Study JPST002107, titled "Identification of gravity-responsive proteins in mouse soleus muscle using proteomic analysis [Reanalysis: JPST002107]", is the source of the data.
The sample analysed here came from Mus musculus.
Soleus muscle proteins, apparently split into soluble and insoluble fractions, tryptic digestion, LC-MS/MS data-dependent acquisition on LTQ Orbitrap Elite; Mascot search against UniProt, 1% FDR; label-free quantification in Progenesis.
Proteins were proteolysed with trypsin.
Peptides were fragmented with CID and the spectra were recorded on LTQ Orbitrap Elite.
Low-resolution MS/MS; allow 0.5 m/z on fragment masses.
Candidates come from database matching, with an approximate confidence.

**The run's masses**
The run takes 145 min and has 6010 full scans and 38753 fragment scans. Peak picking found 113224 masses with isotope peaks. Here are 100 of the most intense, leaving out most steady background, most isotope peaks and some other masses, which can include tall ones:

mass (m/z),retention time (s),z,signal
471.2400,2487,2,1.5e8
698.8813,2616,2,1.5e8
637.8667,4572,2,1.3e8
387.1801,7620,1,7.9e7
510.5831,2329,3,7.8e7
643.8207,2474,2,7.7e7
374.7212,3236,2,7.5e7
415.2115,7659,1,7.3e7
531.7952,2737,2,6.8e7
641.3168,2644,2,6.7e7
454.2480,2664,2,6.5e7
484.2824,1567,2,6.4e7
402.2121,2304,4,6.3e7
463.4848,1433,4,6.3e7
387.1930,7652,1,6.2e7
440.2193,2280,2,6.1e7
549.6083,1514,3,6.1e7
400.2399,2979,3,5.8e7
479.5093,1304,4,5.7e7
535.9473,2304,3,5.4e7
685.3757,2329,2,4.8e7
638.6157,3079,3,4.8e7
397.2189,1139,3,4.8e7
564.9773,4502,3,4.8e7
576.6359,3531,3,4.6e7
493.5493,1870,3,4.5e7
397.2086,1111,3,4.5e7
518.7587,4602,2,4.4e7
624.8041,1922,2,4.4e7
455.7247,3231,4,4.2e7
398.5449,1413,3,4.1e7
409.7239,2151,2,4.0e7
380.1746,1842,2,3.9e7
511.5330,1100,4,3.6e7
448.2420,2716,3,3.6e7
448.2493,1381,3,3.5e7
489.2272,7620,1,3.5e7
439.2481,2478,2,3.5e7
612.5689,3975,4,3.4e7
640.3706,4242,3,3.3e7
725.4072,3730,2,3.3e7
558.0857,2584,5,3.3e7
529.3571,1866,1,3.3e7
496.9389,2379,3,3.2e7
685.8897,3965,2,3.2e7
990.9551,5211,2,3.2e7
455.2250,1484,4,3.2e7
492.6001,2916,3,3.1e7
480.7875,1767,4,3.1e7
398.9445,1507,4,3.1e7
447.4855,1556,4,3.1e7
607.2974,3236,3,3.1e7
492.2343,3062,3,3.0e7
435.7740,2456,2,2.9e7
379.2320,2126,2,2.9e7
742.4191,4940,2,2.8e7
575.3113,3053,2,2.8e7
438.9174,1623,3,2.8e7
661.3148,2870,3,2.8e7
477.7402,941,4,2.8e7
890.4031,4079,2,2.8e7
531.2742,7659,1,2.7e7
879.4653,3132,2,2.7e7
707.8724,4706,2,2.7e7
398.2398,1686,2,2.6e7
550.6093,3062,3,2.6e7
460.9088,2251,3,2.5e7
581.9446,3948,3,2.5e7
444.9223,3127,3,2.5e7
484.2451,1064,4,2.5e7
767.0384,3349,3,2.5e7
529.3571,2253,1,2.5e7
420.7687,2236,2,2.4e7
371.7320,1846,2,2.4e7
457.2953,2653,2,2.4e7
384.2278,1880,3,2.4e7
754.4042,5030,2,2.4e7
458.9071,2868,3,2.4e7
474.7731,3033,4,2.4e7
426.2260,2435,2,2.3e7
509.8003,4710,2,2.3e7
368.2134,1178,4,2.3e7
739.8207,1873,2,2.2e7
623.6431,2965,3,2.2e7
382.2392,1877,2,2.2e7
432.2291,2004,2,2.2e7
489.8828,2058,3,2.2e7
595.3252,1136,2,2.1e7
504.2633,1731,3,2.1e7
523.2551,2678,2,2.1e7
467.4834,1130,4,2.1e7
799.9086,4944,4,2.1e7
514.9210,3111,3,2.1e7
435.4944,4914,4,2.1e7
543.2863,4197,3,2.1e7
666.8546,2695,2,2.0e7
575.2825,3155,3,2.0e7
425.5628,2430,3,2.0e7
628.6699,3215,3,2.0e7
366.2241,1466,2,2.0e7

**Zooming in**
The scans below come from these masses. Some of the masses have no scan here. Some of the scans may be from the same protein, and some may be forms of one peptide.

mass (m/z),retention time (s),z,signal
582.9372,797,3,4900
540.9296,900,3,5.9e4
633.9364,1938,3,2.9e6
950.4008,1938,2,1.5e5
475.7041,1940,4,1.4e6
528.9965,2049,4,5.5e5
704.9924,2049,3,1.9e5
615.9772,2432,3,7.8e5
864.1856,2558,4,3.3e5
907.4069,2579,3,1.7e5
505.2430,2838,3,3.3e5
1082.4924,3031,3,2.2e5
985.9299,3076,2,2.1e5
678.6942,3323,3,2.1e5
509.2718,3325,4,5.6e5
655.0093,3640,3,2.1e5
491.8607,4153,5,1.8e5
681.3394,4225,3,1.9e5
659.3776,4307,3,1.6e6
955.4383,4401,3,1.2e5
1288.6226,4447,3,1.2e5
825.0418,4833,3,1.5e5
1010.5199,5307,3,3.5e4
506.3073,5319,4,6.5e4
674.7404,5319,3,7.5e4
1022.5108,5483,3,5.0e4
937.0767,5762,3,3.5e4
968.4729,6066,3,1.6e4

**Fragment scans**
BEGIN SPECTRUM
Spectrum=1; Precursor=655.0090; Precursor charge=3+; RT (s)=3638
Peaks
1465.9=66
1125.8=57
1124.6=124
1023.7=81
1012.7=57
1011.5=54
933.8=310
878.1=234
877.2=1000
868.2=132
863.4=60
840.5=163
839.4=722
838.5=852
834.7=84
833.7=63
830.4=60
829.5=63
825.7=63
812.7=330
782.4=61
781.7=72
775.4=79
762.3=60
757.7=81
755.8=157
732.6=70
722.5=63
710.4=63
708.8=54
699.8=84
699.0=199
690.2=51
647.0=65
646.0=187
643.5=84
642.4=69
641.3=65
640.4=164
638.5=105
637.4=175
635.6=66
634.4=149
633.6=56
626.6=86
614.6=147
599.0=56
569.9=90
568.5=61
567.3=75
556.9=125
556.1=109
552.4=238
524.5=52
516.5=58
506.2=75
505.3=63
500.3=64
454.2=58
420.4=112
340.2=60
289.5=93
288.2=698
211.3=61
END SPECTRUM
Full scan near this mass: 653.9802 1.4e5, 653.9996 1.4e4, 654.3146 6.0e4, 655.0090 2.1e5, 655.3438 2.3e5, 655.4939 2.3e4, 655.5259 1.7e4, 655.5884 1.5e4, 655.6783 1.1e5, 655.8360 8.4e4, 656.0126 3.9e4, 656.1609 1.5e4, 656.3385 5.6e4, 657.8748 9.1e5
Leading candidate: PLENLEEEGLPKNPDLR
Chance of being right: 99%
From: 26S proteasome non-ATPase regulatory subunit 6 (Psmd6, Q99JI4)
Annotation: 877.2 is y15++ | 838.5 is b15++ | 288.2 is y2 | 812.7 is y14++ | 933.8 is y16++ | 699.0 is y12++ | 755.8 is y13++ | 634.4 is y11++ | 614.6 is y5 | 868.2 is y15-H2O++ | 1124.6 is b10 | 420.4 is y7++ | 569.9 is y10++ | 506.2 is b9++ | 567.3 is b5 | 732.6 is b13++ | 500.3 is y4 | 505.3 is y9++ | 829.5 is b15-H2O++ | 211.3 is b2 | 340.2 is b3 | 454.2 is b4 | 1011.5 is b9

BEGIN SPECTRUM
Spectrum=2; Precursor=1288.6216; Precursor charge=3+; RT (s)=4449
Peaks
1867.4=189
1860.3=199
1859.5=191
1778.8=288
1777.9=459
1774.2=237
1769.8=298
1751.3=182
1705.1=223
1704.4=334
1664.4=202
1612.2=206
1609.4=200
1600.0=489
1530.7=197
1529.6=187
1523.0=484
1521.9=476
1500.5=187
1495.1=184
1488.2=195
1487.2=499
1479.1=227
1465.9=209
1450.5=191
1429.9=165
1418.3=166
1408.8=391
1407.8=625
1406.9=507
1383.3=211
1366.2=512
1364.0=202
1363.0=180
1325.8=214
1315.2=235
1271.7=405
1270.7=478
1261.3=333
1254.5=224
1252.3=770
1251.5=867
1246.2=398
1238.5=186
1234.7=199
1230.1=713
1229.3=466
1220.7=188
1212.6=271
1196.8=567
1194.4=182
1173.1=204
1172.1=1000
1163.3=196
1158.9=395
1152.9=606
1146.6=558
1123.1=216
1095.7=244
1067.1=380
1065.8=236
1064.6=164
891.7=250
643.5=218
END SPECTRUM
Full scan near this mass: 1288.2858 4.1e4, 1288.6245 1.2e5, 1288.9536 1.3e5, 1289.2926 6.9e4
Leading candidate: YIDQEELNKTKPIWTRN(deam)PDDITQEEYGEFYK
Chance of being right: 60%
Competing matches: YIDQEELNKTKPIWTRNPDDITQ(deam)EEYGEFYK (20%)
The peaks do not settle the modification site.
From: Heat shock protein HSP 90-beta (Hsp90ab1, P11499), if the peptide is right
Annotation (top candidate): 1172.1 is b19++ | 1251.5 is y20++ | 1230.1 is b20++ | 1196.8 is y29+++ | 1146.6 is y18++ | 1366.2 is y22++ | 1406.9 is y11 | 1487.2 is y24++ | 1523.0 is y12 isotope | 1521.9 is y12 | 1777.9 is b29++ | 1704.4 is b28++ | 891.7 is b22+++ or b7 | 643.5 is y5 | 1234.7 is b10 | 1163.3 is b19-H2O++ | 1859.5 is b30++ | 1220.7 is b20-H2O++ | 1529.6 is b25++ | 1064.6 is y8

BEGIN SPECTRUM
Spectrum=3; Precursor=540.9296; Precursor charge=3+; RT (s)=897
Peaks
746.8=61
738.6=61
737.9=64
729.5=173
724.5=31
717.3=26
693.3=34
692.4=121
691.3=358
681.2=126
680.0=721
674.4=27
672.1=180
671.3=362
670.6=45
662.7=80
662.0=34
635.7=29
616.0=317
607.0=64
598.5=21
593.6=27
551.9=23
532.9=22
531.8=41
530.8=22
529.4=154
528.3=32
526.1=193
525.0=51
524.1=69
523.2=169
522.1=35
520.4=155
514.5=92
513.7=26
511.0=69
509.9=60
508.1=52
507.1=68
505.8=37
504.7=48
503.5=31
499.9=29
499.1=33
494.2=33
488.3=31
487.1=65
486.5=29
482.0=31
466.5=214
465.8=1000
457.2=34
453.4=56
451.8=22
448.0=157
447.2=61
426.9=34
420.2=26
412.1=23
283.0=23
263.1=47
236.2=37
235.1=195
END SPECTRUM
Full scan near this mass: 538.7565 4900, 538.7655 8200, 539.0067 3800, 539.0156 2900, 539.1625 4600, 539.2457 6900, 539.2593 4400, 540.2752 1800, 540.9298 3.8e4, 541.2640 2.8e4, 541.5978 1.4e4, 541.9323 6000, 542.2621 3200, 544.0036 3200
Leading candidate: YVQK(cam)DGRHC(cam)C(cam)LK
Chance of being right: 65%
Competing matches: YVQKD(cam)GRHC(cam)C(cam)LK (10%)
The peaks do not settle the modification site.
From: Four and a half LIM domains protein 1 (Fhl1, P97447), if the peptide is right
Annotation (top candidate): 465.8 is y7++ | 680.0 is y10++ | 691.3 is b5 | 616.0 is y9++ | 235.1 is a2 | 729.5 is y11++ | 523.2 is y8++ | 692.4 is b5 isotope | 514.5 is y8-H2O++ | 263.1 is b2 | 717.3 is y5 | 420.2 is y3

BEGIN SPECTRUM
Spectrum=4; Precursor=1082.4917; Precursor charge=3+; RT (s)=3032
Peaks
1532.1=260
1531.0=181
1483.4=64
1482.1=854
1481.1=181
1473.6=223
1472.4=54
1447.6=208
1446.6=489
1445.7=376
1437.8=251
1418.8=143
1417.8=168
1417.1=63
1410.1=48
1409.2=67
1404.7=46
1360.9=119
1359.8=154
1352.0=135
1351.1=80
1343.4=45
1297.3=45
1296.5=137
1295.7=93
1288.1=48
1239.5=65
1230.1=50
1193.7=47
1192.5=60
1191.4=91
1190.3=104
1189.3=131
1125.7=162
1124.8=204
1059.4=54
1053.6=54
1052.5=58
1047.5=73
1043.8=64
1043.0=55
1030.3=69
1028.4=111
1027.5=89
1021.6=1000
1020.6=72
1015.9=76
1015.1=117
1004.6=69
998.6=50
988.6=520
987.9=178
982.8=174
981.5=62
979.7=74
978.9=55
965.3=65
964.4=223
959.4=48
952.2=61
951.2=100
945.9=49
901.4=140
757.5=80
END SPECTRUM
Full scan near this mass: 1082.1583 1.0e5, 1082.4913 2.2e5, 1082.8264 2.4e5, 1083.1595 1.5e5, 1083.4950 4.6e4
Leading candidate: AIVAGDQNVEYKGTVWHK(cm)DC(cam)FTC(cam)SNC(cam)K
Chance of being right: 50%
Competing matches: AIVAGDQNVEYK(cm)GTVWHKDC(cam)FTC(cam)SNC(cam)K (20%)
The peaks do not settle the modification site.
From: Four and a half LIM domains protein 1 (Fhl1, P97447), if the peptide is right
Annotation (top candidate): 1021.6 is y25+++ | 1482.1 is y24++ | 988.6 is y24+++ | 1445.7 is y23++ | 1124.8 is y17++ | 1531.0 is y25++ | 1417.8 is y22++ | 1296.5 is y20++ | 1189.3 is y18++ | 1028.4 is b18++ | 951.2 is y14++ | 1351.1 is y21-H2O++ | 1059.4 is y8-NH3

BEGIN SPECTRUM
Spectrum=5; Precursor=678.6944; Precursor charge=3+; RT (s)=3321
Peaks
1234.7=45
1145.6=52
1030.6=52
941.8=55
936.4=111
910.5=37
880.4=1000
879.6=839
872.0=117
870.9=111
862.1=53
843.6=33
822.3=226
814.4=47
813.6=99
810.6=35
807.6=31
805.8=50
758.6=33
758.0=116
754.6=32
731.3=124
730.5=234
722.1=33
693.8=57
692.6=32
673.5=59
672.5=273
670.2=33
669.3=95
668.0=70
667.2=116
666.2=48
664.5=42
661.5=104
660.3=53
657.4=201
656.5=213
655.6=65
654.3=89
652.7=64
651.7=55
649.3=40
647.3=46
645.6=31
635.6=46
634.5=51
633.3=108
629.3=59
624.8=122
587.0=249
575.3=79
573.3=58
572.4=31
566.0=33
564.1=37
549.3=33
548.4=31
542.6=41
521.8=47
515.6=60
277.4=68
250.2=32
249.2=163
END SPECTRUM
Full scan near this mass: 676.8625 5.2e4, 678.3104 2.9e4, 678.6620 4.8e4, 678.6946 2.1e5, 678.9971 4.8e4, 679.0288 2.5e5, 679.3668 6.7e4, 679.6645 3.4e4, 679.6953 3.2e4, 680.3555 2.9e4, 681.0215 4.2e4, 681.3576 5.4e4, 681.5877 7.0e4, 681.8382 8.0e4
Leading candidate: YIDQEELNKTKPIWTR
Chance of being right: 99%
From: Heat shock protein HSP 90-beta (Hsp90ab1, P11499) (or a close relative)
Annotation: 880.4 is b14++ | 879.6 is y14++ | 672.5 is y5 | 587.0 is y14+++ | 730.5 is b12++ | 822.3 is y13++ | 249.2 is a2 | 624.8 is y15+++ | 758.0 is y12++ | 936.4 is y15++ | 654.3 is y5-H2O | 575.3 is y4 | 277.4 is b2 | 515.6 is y8++ | 673.5 is y5 isotope | 1234.7 is b10 | 649.3 is b5 | 572.4 is y9++

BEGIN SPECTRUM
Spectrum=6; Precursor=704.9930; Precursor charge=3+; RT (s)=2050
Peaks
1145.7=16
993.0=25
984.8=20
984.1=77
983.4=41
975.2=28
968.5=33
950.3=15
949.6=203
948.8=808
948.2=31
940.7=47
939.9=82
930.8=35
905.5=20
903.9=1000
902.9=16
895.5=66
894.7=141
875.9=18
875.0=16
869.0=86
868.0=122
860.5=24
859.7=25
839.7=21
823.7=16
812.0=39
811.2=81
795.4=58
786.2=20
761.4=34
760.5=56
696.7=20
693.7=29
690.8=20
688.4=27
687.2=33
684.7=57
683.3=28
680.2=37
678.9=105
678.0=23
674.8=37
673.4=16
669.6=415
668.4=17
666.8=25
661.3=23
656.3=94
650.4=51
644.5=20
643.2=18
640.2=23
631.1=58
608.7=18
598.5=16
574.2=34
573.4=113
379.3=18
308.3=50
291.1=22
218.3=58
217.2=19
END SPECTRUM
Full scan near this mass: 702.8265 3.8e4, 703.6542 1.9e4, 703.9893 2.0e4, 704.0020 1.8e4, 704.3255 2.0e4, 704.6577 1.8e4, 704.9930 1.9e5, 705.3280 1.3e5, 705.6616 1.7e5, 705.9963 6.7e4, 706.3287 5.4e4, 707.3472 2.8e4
Leading candidate: FC(cam)ANTC(cam)VDC(cam)RKPISADAK
Chance of being right: 99%
From: Four and a half LIM domains protein 1 (Fhl1, P97447)
Annotation: 903.9 is y16++ | 948.8 is b16++ | 894.7 is y16-H2O++ or y16-NH3++ | 868.0 is y15++ | 573.4 is y10++ | 656.3 is y17+++ or b17+++ | 811.2 is y14++ | 218.3 is y2 | 631.1 is y11++ | 760.5 is y13++ | 308.3 is b2 | 983.4 is y17++ | 968.5 is b8 | 683.3 is y7-H2O

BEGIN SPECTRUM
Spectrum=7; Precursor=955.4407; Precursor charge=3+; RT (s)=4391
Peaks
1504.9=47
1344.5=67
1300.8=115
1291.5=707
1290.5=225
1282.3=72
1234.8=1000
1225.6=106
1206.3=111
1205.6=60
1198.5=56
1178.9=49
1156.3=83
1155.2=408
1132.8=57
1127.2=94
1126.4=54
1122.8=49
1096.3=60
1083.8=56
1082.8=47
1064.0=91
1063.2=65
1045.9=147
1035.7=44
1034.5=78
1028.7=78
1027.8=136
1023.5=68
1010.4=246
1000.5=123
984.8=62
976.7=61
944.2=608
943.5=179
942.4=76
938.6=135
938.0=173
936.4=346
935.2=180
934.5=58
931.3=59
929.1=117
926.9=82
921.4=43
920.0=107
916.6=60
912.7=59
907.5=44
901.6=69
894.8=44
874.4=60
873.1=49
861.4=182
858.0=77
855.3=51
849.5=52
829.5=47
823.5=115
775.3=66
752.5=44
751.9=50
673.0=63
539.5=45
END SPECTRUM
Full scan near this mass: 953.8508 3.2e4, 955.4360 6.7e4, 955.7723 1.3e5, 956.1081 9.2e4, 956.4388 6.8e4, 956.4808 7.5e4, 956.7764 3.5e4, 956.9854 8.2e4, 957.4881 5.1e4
Leading candidate: (cam)-QVIGTGSFFPKGEDFYC(cam)VTC(cam)HETK
Chance of being right: 65%
From: Four and a half LIM domains protein 1 (Fhl1, P97447), if the peptide is right
Annotation: 1155.2 is y19++ | 936.4 is y15++ | 1290.5 is y22++ | 1045.9 is b18++ | 1000.5 is y16-H2O++ | 823.5 is y13++ | 926.9 is y15-H2O++ | 1034.5 is y8 | 1344.5 is y10 | 775.3 is y6 | 874.4 is y7 | 1205.6 is y20++ | 1096.3 is b19++ | 1126.4 is y18++ | 829.5 is b8-H2O

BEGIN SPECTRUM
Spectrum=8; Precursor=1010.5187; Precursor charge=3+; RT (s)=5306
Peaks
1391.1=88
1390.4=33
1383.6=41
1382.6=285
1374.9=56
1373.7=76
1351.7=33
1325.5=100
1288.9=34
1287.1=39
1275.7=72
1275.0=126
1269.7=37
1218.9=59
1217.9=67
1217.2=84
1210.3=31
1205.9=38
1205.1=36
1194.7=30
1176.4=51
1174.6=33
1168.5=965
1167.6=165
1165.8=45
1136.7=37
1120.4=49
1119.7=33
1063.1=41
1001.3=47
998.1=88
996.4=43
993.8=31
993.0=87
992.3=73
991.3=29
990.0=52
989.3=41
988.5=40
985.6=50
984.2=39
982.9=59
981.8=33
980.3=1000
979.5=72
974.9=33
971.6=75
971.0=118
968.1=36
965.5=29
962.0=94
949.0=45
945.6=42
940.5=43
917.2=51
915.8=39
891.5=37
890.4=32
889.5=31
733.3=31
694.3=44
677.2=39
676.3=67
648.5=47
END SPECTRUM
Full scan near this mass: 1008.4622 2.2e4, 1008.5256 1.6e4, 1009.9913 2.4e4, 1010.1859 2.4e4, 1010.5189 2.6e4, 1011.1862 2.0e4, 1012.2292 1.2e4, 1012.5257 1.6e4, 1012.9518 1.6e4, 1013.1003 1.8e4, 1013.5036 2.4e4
Leading candidate: TYNTDVPLVLMNSFNTDEDTKKILQK selected as M+2
Chance of being right: 25%
Competing matches: TYNTDVPLVLMNSFNTDEDTKKILQ(deam)K selected as M+1 (15%); TYNTDVPLVLMN(deam)SFNTDEDTKKILQK selected as M+1 (10%); TYNTDVPLVLMNSFN(deam)TDEDTKKILQK selected as M+1 (10%)
The 1 Da shift has two readings: isotope or deamidation.
From: UTP--glucose-1-phosphate uridylyltransferase (Ugp2, Q91ZJ5), if the peptide is right
Annotation (top candidate): 1382.6 is y24++ | 1167.6 is y20++ | 1275.0 is y22++ | 1325.5 is y23++ | 1217.2 is y21++ | 694.3 is b6

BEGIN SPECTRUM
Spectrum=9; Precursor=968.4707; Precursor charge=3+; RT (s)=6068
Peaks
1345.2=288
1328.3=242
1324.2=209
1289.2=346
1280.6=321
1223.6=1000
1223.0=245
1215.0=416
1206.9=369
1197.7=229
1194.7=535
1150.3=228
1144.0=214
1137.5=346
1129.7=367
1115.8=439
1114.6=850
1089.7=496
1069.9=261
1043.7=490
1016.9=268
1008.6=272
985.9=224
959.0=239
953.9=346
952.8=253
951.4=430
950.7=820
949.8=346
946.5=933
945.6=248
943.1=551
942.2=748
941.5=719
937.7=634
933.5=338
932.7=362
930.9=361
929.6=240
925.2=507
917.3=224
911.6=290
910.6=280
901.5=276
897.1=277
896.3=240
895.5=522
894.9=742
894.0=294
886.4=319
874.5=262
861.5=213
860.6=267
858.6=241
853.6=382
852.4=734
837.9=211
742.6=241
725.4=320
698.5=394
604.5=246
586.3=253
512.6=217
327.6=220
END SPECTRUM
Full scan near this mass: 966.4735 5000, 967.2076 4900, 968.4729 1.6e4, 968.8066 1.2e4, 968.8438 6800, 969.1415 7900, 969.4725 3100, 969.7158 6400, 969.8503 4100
Leading candidate: LAAAMPVAFLEPELNEYNAC(cam)SVYTTK selected as M+1
Chance of being right: 55%
Competing matches: LAAAMPVAFLEPELN(deam)EYNAC(cam)SVYTTK (35%)
The 1 Da shift has two readings: isotope or deamidation.
From: Ryanodine receptor 1 (Ryr1, E9PZQ0)
Annotation (top candidate): 1114.6 is b11 | 894.9 is y15++ | 1089.7 is y18++ | 1043.7 is y9 | 698.5 is y6 | 1206.9 is y10 | 930.9 is b17++ | 725.4 is b8 or y12++ | 911.6 is y8-H2O | 1328.3 is b24++ | 858.6 is y7 | 929.6 is y8 | 985.9 is b10 | 512.6 is y4 | 1324.2 is y23++

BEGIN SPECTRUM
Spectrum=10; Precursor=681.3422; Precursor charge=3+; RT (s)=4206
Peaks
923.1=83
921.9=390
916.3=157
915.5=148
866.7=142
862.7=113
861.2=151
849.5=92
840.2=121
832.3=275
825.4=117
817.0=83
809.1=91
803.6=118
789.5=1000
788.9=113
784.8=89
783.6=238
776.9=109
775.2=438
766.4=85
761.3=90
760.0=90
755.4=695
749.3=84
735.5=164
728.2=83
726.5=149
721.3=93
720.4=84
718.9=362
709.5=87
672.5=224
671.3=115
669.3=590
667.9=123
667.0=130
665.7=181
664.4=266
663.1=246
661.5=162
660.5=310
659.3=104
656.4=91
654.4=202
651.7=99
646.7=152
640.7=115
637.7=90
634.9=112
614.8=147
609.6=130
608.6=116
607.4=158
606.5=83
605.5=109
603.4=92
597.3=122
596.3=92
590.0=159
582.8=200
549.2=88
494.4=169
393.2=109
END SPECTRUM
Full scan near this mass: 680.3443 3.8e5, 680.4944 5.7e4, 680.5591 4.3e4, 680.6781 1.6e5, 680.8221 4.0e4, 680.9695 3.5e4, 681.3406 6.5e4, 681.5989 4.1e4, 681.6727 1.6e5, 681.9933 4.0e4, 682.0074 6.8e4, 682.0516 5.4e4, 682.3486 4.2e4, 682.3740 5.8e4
Leading candidate: AEYLC(cam)QIGDKEGALTAFR
Chance of being right: 80%
From: 26S proteasome non-ATPase regulatory subunit 6 (Psmd6, Q99JI4), if the peptide is right
Annotation: 775.2 is b14++ | 921.9 is y16++ | 783.6 is y14++ | 654.4 is b11++ | 494.4 is y4 | 735.5 is y7 | 590.0 is b10++ | 607.4 is y5 | 861.2 is b16++ | 840.2 is y15++ | 825.4 is b15++ | 393.2 is y3

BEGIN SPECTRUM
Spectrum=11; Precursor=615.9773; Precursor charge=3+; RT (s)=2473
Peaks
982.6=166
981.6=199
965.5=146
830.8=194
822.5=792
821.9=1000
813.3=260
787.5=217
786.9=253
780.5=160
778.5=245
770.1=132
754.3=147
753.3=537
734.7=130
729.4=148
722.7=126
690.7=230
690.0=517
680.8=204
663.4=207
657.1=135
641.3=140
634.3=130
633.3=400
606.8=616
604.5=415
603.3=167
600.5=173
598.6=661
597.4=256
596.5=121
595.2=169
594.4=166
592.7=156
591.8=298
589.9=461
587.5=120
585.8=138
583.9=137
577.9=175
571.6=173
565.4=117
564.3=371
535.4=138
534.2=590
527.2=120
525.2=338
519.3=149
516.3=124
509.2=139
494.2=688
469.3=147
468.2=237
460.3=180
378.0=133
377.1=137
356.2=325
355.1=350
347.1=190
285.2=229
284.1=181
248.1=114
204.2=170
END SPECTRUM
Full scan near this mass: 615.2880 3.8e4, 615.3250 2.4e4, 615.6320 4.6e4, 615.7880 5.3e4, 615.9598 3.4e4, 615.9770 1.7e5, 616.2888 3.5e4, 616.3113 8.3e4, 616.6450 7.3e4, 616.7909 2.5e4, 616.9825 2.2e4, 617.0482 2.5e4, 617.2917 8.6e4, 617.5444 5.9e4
Leading candidate: no reliable match

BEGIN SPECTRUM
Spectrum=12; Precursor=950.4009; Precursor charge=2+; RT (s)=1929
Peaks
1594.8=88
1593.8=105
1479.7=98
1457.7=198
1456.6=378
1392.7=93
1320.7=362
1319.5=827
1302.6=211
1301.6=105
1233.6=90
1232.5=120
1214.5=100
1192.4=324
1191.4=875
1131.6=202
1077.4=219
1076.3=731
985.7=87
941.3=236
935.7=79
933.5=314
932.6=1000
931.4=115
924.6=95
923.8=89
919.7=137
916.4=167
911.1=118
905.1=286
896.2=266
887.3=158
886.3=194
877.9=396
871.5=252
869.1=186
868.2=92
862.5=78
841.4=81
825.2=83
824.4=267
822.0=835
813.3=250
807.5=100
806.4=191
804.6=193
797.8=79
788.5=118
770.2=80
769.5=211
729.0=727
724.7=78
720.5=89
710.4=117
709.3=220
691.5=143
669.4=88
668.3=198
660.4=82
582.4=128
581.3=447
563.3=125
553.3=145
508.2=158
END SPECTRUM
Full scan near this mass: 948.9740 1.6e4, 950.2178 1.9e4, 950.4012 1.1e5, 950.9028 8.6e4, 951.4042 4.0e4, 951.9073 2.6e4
Leading candidate: GTVWHKDC(cam)FTC(cam)SNC(cam)K
Chance of being right: 99%
From: Four and a half LIM domains protein 1 (Fhl1, P97447)
Annotation: 1191.4 is y9 | 822.0 is y12++ | 1319.5 is y10 | 1076.3 is y8 | 729.0 is y11++ | 581.3 is b5 | 1456.6 is y11 | 1192.4 is y9 isotope | 824.4 is b7 | 871.5 is y13++ | 941.3 is precursor-H2O++ | 709.3 is b6 | 1077.4 is y8 isotope | 769.5 is y6 | 1131.6 is b9 | 668.3 is y5 | 1457.7 is y11 isotope | 806.4 is b7-H2O | 916.4 is y7 | 508.2 is y4 | 553.3 is a5 | 691.5 is b6-H2O | 582.4 is b5 isotope | 563.3 is b5-H2O | 1232.5 is b10 | 710.4 is b6 isotope | 1593.8 is b13 | 807.5 is b7-H2O isotope | 1214.5 is b10-H2O | 1479.7 is b12 | 1392.7 is b11 | 1233.6 is b10 isotope | 1594.8 is b13 isotope | 669.4 is y5 isotope | 660.4 is y10++ | 797.8 is b13++ | 862.5 is y13-H2O++

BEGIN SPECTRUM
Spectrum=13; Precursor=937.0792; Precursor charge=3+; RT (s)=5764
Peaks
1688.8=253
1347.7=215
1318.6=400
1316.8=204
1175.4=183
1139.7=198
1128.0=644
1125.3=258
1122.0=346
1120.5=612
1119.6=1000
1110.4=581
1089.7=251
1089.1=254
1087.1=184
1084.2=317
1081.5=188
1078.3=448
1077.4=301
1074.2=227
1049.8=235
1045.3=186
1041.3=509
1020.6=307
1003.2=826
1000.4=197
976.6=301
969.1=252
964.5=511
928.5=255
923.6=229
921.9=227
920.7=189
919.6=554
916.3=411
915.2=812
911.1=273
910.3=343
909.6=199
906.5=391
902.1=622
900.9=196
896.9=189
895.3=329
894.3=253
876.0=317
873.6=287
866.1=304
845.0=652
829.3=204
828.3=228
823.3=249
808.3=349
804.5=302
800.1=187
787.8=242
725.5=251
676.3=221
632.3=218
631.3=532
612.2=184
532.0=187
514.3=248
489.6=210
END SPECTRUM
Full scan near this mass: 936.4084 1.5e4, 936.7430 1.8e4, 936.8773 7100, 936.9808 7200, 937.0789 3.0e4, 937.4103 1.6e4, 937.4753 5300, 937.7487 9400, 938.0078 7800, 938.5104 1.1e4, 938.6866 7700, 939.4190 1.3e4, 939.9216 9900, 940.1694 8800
Leading candidate: MLLEEIKAN(deam)LSSDEDGSSDDEPDGGGK
Chance of being right: 50%
From: Transcriptional regulator ATRX (Atrx, Q61687), if the peptide is right
Annotation: 1041.3 is y21++ | 976.6 is y10 or y20++ | 928.5 is b8 | 787.8 is b14++ | 1045.3 is y11-H2O

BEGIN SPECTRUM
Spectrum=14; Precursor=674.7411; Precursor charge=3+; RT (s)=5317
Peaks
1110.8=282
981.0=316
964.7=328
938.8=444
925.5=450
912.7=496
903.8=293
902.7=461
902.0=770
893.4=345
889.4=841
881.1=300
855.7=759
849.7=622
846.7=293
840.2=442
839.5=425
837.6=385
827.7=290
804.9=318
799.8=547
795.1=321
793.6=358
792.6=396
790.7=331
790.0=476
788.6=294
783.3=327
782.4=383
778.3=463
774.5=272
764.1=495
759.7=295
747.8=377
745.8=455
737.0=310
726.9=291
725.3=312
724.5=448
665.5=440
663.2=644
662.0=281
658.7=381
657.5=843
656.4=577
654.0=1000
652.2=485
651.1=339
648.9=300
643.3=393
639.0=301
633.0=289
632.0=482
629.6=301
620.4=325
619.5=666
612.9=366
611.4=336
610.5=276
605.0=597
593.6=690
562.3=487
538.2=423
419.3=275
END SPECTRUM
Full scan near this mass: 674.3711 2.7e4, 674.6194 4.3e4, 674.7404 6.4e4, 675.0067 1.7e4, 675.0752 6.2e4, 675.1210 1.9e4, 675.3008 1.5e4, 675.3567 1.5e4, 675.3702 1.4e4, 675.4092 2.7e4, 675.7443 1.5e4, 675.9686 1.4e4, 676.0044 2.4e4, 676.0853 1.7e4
Leading candidate: ARGLPDNISSVLNKLVVVK
Chance of being right: 99%
From: UTP--glucose-1-phosphate uridylyltransferase (Ugp2, Q91ZJ5)
Annotation: 593.6 is y11++ | 799.8 is y7 | 912.7 is y8 | 790.0 is b15++ | 724.5 is b7 | 938.8 is b18++ | 839.5 is b16++ | 837.6 is b8 | 1110.8 is b11 | 610.5 is b6 | 419.3 is b8++

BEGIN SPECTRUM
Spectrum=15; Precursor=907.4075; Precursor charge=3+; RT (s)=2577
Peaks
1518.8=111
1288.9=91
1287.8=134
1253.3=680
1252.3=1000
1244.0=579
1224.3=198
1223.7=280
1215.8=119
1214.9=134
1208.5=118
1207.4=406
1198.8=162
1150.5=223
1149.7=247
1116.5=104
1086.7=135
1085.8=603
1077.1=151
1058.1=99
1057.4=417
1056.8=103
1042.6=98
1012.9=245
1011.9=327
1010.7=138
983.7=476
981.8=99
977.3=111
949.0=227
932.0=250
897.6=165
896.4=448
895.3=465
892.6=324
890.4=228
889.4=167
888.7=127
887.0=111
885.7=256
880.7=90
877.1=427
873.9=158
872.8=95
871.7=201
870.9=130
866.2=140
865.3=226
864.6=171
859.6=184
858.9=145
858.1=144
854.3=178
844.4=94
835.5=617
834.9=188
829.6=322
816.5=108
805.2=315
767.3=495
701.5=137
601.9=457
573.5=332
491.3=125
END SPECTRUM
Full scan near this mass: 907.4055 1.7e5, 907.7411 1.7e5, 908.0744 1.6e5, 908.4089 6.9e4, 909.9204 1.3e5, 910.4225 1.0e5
Leading candidate: none found

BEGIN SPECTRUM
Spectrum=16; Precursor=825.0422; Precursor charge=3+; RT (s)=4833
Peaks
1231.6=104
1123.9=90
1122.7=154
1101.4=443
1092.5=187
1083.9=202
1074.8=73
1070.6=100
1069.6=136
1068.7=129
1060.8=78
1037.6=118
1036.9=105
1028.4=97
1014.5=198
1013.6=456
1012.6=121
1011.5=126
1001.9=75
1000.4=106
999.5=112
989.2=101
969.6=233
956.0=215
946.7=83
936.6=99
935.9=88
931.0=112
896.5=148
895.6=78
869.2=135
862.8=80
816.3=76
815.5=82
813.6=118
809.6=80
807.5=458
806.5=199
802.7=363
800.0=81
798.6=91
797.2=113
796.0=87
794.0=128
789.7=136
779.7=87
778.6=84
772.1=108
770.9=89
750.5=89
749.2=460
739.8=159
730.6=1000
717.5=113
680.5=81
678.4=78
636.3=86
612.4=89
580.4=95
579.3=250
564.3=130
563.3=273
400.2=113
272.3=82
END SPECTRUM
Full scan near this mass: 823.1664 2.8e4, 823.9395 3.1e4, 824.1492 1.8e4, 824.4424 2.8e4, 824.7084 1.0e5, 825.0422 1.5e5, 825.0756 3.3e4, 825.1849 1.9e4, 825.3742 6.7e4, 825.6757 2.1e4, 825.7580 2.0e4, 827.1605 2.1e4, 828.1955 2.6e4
Leading candidate: (carb)-GTWEKPGGASPMGYDFWYQPR
Chance of being right: 40%
Competing matches: GTWEK(carb)PGGASPMGYDFWYQPR (15%); GTWEKPGDAAPMGYDFWYQPR selected as M+1 (15%)
From: Selenium-binding protein 2 (Selenbp2, Q63836), if the peptide is right
Annotation (top candidate): 730.6 is y11++ | 1101.4 is b19++ | 563.3 is y4 | 956.0 is b17++ | 1092.5 is b19-H2O++ | 896.5 is y6 | 789.7 is b15++ | 564.3 is y4 isotope | 1011.5 is y7 | 1037.6 is b18++ | 400.2 is y3 or b7++ | 1231.6 is y9 | 272.3 is y2 | 862.8 is b16++ | 809.6 is y13++

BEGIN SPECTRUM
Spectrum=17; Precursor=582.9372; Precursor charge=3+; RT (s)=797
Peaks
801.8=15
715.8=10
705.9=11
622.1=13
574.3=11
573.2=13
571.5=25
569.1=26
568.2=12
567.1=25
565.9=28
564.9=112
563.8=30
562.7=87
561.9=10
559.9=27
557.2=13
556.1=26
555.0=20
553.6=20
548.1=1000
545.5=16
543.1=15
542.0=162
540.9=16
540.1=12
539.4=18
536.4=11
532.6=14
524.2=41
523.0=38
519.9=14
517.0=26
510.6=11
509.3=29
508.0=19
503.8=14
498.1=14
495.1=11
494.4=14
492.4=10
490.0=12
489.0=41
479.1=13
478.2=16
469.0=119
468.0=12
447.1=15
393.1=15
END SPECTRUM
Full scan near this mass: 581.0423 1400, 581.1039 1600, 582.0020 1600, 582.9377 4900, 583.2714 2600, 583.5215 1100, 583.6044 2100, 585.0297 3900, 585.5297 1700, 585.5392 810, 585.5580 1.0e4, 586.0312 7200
Leading candidate: no peptide assigned

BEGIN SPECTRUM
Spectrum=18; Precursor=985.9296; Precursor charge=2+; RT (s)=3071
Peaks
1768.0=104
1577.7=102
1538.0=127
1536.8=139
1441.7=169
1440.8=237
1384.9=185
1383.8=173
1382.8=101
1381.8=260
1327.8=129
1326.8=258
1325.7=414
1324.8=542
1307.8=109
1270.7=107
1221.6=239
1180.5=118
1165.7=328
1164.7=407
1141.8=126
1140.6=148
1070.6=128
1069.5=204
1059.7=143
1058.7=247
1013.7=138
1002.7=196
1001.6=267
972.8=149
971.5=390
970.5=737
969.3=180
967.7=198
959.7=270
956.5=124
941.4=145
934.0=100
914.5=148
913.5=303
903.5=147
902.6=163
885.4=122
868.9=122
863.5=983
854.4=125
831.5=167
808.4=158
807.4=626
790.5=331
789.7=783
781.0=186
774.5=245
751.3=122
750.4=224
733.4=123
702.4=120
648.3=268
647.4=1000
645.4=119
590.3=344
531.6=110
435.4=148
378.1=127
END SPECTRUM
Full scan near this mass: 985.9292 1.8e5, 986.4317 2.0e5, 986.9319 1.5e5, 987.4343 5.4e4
Leading candidate: unknown

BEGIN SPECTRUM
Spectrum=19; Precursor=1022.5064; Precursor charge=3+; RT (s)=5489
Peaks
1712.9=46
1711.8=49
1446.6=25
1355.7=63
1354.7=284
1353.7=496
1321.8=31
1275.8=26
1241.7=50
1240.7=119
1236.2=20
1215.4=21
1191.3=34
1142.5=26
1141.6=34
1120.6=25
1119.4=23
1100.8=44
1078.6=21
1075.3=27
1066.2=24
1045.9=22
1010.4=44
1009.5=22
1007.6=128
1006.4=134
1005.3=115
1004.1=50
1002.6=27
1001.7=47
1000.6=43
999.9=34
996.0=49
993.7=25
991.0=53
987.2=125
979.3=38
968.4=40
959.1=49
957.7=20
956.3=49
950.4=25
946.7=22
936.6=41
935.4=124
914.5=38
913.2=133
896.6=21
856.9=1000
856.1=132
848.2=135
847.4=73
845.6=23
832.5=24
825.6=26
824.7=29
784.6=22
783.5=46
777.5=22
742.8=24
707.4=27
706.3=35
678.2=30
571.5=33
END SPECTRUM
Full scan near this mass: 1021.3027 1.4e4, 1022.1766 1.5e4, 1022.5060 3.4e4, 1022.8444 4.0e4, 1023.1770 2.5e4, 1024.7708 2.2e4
Leading candidate: VLELDNVKSEIIPM(ox)FSN(deam)LASDEQDSVR
Chance of being right: 50%
Competing matches: VLELDN(deam)VKSEIIPM(ox)FSNLASDEQDSVR (15%); VLELDNVKSEIIP(ox)MFSN(deam)LASDEQDSVR (10%)
The peaks do not settle the modification site.
From: Serine/threonine-protein phosphatase 2A 65 kDa regulatory subunit A alpha isoform (Ppp2r1a, Q76MZ3), if the peptide is right
Annotation (top candidate): 856.9 is y15++ | 1353.7 is b12 | 1354.7 is b12 isotope | 848.2 is y7 | 1006.4 is y9 | 913.2 is y16++ | 935.4 is y8 | 1240.7 is b11 | 1241.7 is b11 isotope | 783.5 is b7 | 936.6 is y8 isotope | 1066.2 is b19++ | 1119.4 is y10 | 784.6 is b7 isotope

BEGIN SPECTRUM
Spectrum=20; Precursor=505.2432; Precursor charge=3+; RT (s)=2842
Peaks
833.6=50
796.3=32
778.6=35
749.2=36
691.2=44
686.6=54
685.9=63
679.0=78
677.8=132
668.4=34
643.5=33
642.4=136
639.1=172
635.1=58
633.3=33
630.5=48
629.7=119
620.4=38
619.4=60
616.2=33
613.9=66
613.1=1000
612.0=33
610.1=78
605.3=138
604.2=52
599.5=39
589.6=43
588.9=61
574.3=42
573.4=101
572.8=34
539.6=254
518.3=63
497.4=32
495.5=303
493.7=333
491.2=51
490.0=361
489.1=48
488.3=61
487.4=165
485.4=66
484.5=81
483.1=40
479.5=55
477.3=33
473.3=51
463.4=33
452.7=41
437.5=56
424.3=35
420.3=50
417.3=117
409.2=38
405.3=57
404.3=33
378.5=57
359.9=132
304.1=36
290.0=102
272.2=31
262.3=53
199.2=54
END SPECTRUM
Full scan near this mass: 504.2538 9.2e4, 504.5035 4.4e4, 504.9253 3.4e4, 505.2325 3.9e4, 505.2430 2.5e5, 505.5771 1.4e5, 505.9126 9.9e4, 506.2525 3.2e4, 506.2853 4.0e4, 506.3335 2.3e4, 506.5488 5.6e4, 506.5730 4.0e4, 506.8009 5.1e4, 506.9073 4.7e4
Leading candidate: C(cam)EFVMEVTNKTR
Chance of being right: 99%
From: UTP--glucose-1-phosphate uridylyltransferase (Ugp2, Q91ZJ5)
Annotation: 613.1 is y10++ | 490.0 is y8++ | 539.6 is y9++ | 359.9 is y6++ | 677.8 is y11++ | 290.0 is b2 | 518.3 is y4 | 619.4 is y5 | 404.3 is y3 | 796.3 is b6

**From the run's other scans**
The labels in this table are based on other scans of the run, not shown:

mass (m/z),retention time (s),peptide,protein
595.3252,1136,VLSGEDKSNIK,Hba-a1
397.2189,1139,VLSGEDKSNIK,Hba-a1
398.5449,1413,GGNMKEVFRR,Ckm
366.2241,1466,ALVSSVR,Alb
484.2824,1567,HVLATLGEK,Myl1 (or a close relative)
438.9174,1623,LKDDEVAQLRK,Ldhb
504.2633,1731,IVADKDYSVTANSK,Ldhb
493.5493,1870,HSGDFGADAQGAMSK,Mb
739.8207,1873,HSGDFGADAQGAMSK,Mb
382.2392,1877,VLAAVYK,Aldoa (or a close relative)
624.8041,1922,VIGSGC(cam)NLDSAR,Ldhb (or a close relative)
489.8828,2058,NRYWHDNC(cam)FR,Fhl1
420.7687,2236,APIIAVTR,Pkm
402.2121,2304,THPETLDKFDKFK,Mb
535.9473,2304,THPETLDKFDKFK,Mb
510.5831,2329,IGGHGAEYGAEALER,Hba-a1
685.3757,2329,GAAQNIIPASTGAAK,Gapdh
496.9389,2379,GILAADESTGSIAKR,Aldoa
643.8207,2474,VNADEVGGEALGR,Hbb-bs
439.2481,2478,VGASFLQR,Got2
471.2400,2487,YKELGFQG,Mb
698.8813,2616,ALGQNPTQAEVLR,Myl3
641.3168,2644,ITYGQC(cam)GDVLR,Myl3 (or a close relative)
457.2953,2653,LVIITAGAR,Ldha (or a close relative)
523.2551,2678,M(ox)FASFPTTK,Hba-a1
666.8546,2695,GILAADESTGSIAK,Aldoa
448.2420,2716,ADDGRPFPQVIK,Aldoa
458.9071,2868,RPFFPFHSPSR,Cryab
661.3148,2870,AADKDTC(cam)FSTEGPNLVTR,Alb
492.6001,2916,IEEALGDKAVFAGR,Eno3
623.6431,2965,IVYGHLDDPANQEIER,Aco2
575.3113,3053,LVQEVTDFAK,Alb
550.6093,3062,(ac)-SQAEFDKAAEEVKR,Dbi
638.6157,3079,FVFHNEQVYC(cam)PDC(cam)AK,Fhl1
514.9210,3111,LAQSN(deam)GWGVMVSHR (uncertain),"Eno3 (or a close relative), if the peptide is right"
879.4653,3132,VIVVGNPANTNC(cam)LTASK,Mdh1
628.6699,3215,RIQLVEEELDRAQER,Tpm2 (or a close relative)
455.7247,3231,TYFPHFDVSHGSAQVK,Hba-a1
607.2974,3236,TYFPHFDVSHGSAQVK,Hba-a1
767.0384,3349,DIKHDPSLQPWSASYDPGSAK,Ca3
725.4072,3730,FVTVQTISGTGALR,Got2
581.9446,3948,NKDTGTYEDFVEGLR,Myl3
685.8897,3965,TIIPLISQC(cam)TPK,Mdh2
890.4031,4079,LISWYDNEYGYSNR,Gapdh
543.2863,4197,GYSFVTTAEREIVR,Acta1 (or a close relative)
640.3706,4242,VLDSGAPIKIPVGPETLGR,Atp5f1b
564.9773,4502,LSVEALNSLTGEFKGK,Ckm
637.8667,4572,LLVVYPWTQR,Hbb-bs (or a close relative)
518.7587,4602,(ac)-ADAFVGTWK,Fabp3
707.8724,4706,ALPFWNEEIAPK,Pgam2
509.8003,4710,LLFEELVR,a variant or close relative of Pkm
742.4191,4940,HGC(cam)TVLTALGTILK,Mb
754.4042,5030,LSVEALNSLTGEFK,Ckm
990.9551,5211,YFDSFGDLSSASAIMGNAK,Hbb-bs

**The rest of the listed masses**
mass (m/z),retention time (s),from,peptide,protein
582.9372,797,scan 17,not assigned,-
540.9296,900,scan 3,YVQK(cam)DGRHC(cam)C(cam)LK (uncertain),"Fhl1, if the peptide is right"
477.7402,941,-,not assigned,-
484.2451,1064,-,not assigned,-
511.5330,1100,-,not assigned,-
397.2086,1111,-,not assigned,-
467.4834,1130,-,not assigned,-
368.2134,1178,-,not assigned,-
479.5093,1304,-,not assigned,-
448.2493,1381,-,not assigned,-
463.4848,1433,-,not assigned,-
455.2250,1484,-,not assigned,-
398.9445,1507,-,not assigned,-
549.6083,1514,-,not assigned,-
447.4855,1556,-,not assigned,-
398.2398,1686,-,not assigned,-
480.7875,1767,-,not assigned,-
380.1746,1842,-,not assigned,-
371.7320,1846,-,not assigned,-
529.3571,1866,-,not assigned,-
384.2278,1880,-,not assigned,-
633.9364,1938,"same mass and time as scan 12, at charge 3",GTVWHKDC(cam)FTC(cam)SNC(cam)K,Fhl1
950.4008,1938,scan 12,GTVWHKDC(cam)FTC(cam)SNC(cam)K,Fhl1
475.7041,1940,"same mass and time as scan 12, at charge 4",GTVWHKDC(cam)FTC(cam)SNC(cam)K,Fhl1
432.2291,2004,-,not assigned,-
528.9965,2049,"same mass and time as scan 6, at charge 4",FC(cam)ANTC(cam)VDC(cam)RKPISADAK,Fhl1
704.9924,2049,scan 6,FC(cam)ANTC(cam)VDC(cam)RKPISADAK,Fhl1
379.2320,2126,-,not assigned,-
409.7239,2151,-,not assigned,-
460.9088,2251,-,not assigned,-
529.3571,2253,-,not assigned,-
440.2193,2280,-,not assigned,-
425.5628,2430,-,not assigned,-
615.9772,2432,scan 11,not assigned,-
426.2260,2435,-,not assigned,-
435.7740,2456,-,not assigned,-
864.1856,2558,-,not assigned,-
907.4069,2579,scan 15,not assigned,-
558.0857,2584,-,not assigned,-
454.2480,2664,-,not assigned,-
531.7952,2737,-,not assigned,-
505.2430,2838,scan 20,C(cam)EFVMEVTNKTR,Ugp2
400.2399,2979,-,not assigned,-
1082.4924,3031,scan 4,AIVAGDQNVEYKGTVWHK(cm)DC(cam)FTC(cam)SNC(cam)K (only a guess),"Fhl1, if the peptide is right"
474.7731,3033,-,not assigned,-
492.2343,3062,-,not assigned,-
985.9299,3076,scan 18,not assigned,-
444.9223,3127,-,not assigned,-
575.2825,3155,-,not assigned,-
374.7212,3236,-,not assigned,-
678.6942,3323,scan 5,YIDQEELNKTKPIWTR,Hsp90ab1 (or a close relative)
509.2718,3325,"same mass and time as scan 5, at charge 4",YIDQEELNKTKPIWTR,Hsp90ab1 (or a close relative)
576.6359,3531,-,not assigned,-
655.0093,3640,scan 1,PLENLEEEGLPKNPDLR,Psmd6
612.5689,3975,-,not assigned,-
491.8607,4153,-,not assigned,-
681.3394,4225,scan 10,AEYLC(cam)QIGDKEGALTAFR (uncertain),"Psmd6, if the peptide is right"
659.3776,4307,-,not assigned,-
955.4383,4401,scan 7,(cam)-QVIGTGSFFPKGEDFYC(cam)VTC(cam)HETK (uncertain),"Fhl1, if the peptide is right"
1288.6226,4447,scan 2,YIDQEELNKTKPIWTRN(deam)PDDITQEEYGEFYK (uncertain),"Hsp90ab1, if the peptide is right"
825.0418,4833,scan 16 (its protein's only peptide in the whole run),(carb)-GTWEKPGGASPMGYDFWYQPR (only a guess),"Selenbp2, if the peptide is right (rests on one peptide)"
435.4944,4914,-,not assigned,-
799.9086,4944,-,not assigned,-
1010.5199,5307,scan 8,TYNTDVPLVLMNSFNTDEDTKKILQK selected as M+2 (only a guess),"Ugp2, if the peptide is right"
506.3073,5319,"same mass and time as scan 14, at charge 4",ARGLPDNISSVLNKLVVVK,Ugp2
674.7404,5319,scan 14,ARGLPDNISSVLNKLVVVK,Ugp2
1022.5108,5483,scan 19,VLELDNVKSEIIPM(ox)FSN(deam)LASDEQDSVR (uncertain),"Ppp2r1a, if the peptide is right"
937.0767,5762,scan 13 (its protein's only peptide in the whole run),MLLEEIKAN(deam)LSSDEDGSSDDEPDGGGK (uncertain),"Atrx, if the peptide is right (rests on one peptide)"
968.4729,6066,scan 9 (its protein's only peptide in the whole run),LAAAMPVAFLEPELNEYNAC(cam)SVYTTK selected as M+1 (uncertain),Ryr1 (rests on one peptide)
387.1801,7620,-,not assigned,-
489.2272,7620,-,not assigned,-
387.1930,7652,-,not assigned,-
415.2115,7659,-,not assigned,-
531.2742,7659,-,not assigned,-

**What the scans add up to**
- Scans 6 and 12: 2 peptides of Four and a half LIM domains protein 1 (Fhl1, P97447). These scans cover residues 35-52 and 119-133 of its 280 residues. Scans 3, 4 and 7 may belong here too.
- Scans 14 and 20: 2 peptides of UTP--glucose-1-phosphate uridylyltransferase (Ugp2, Q91ZJ5). These scans cover residues 94-112 and 276-287 of its 508 residues. Scan 8 may belong here too.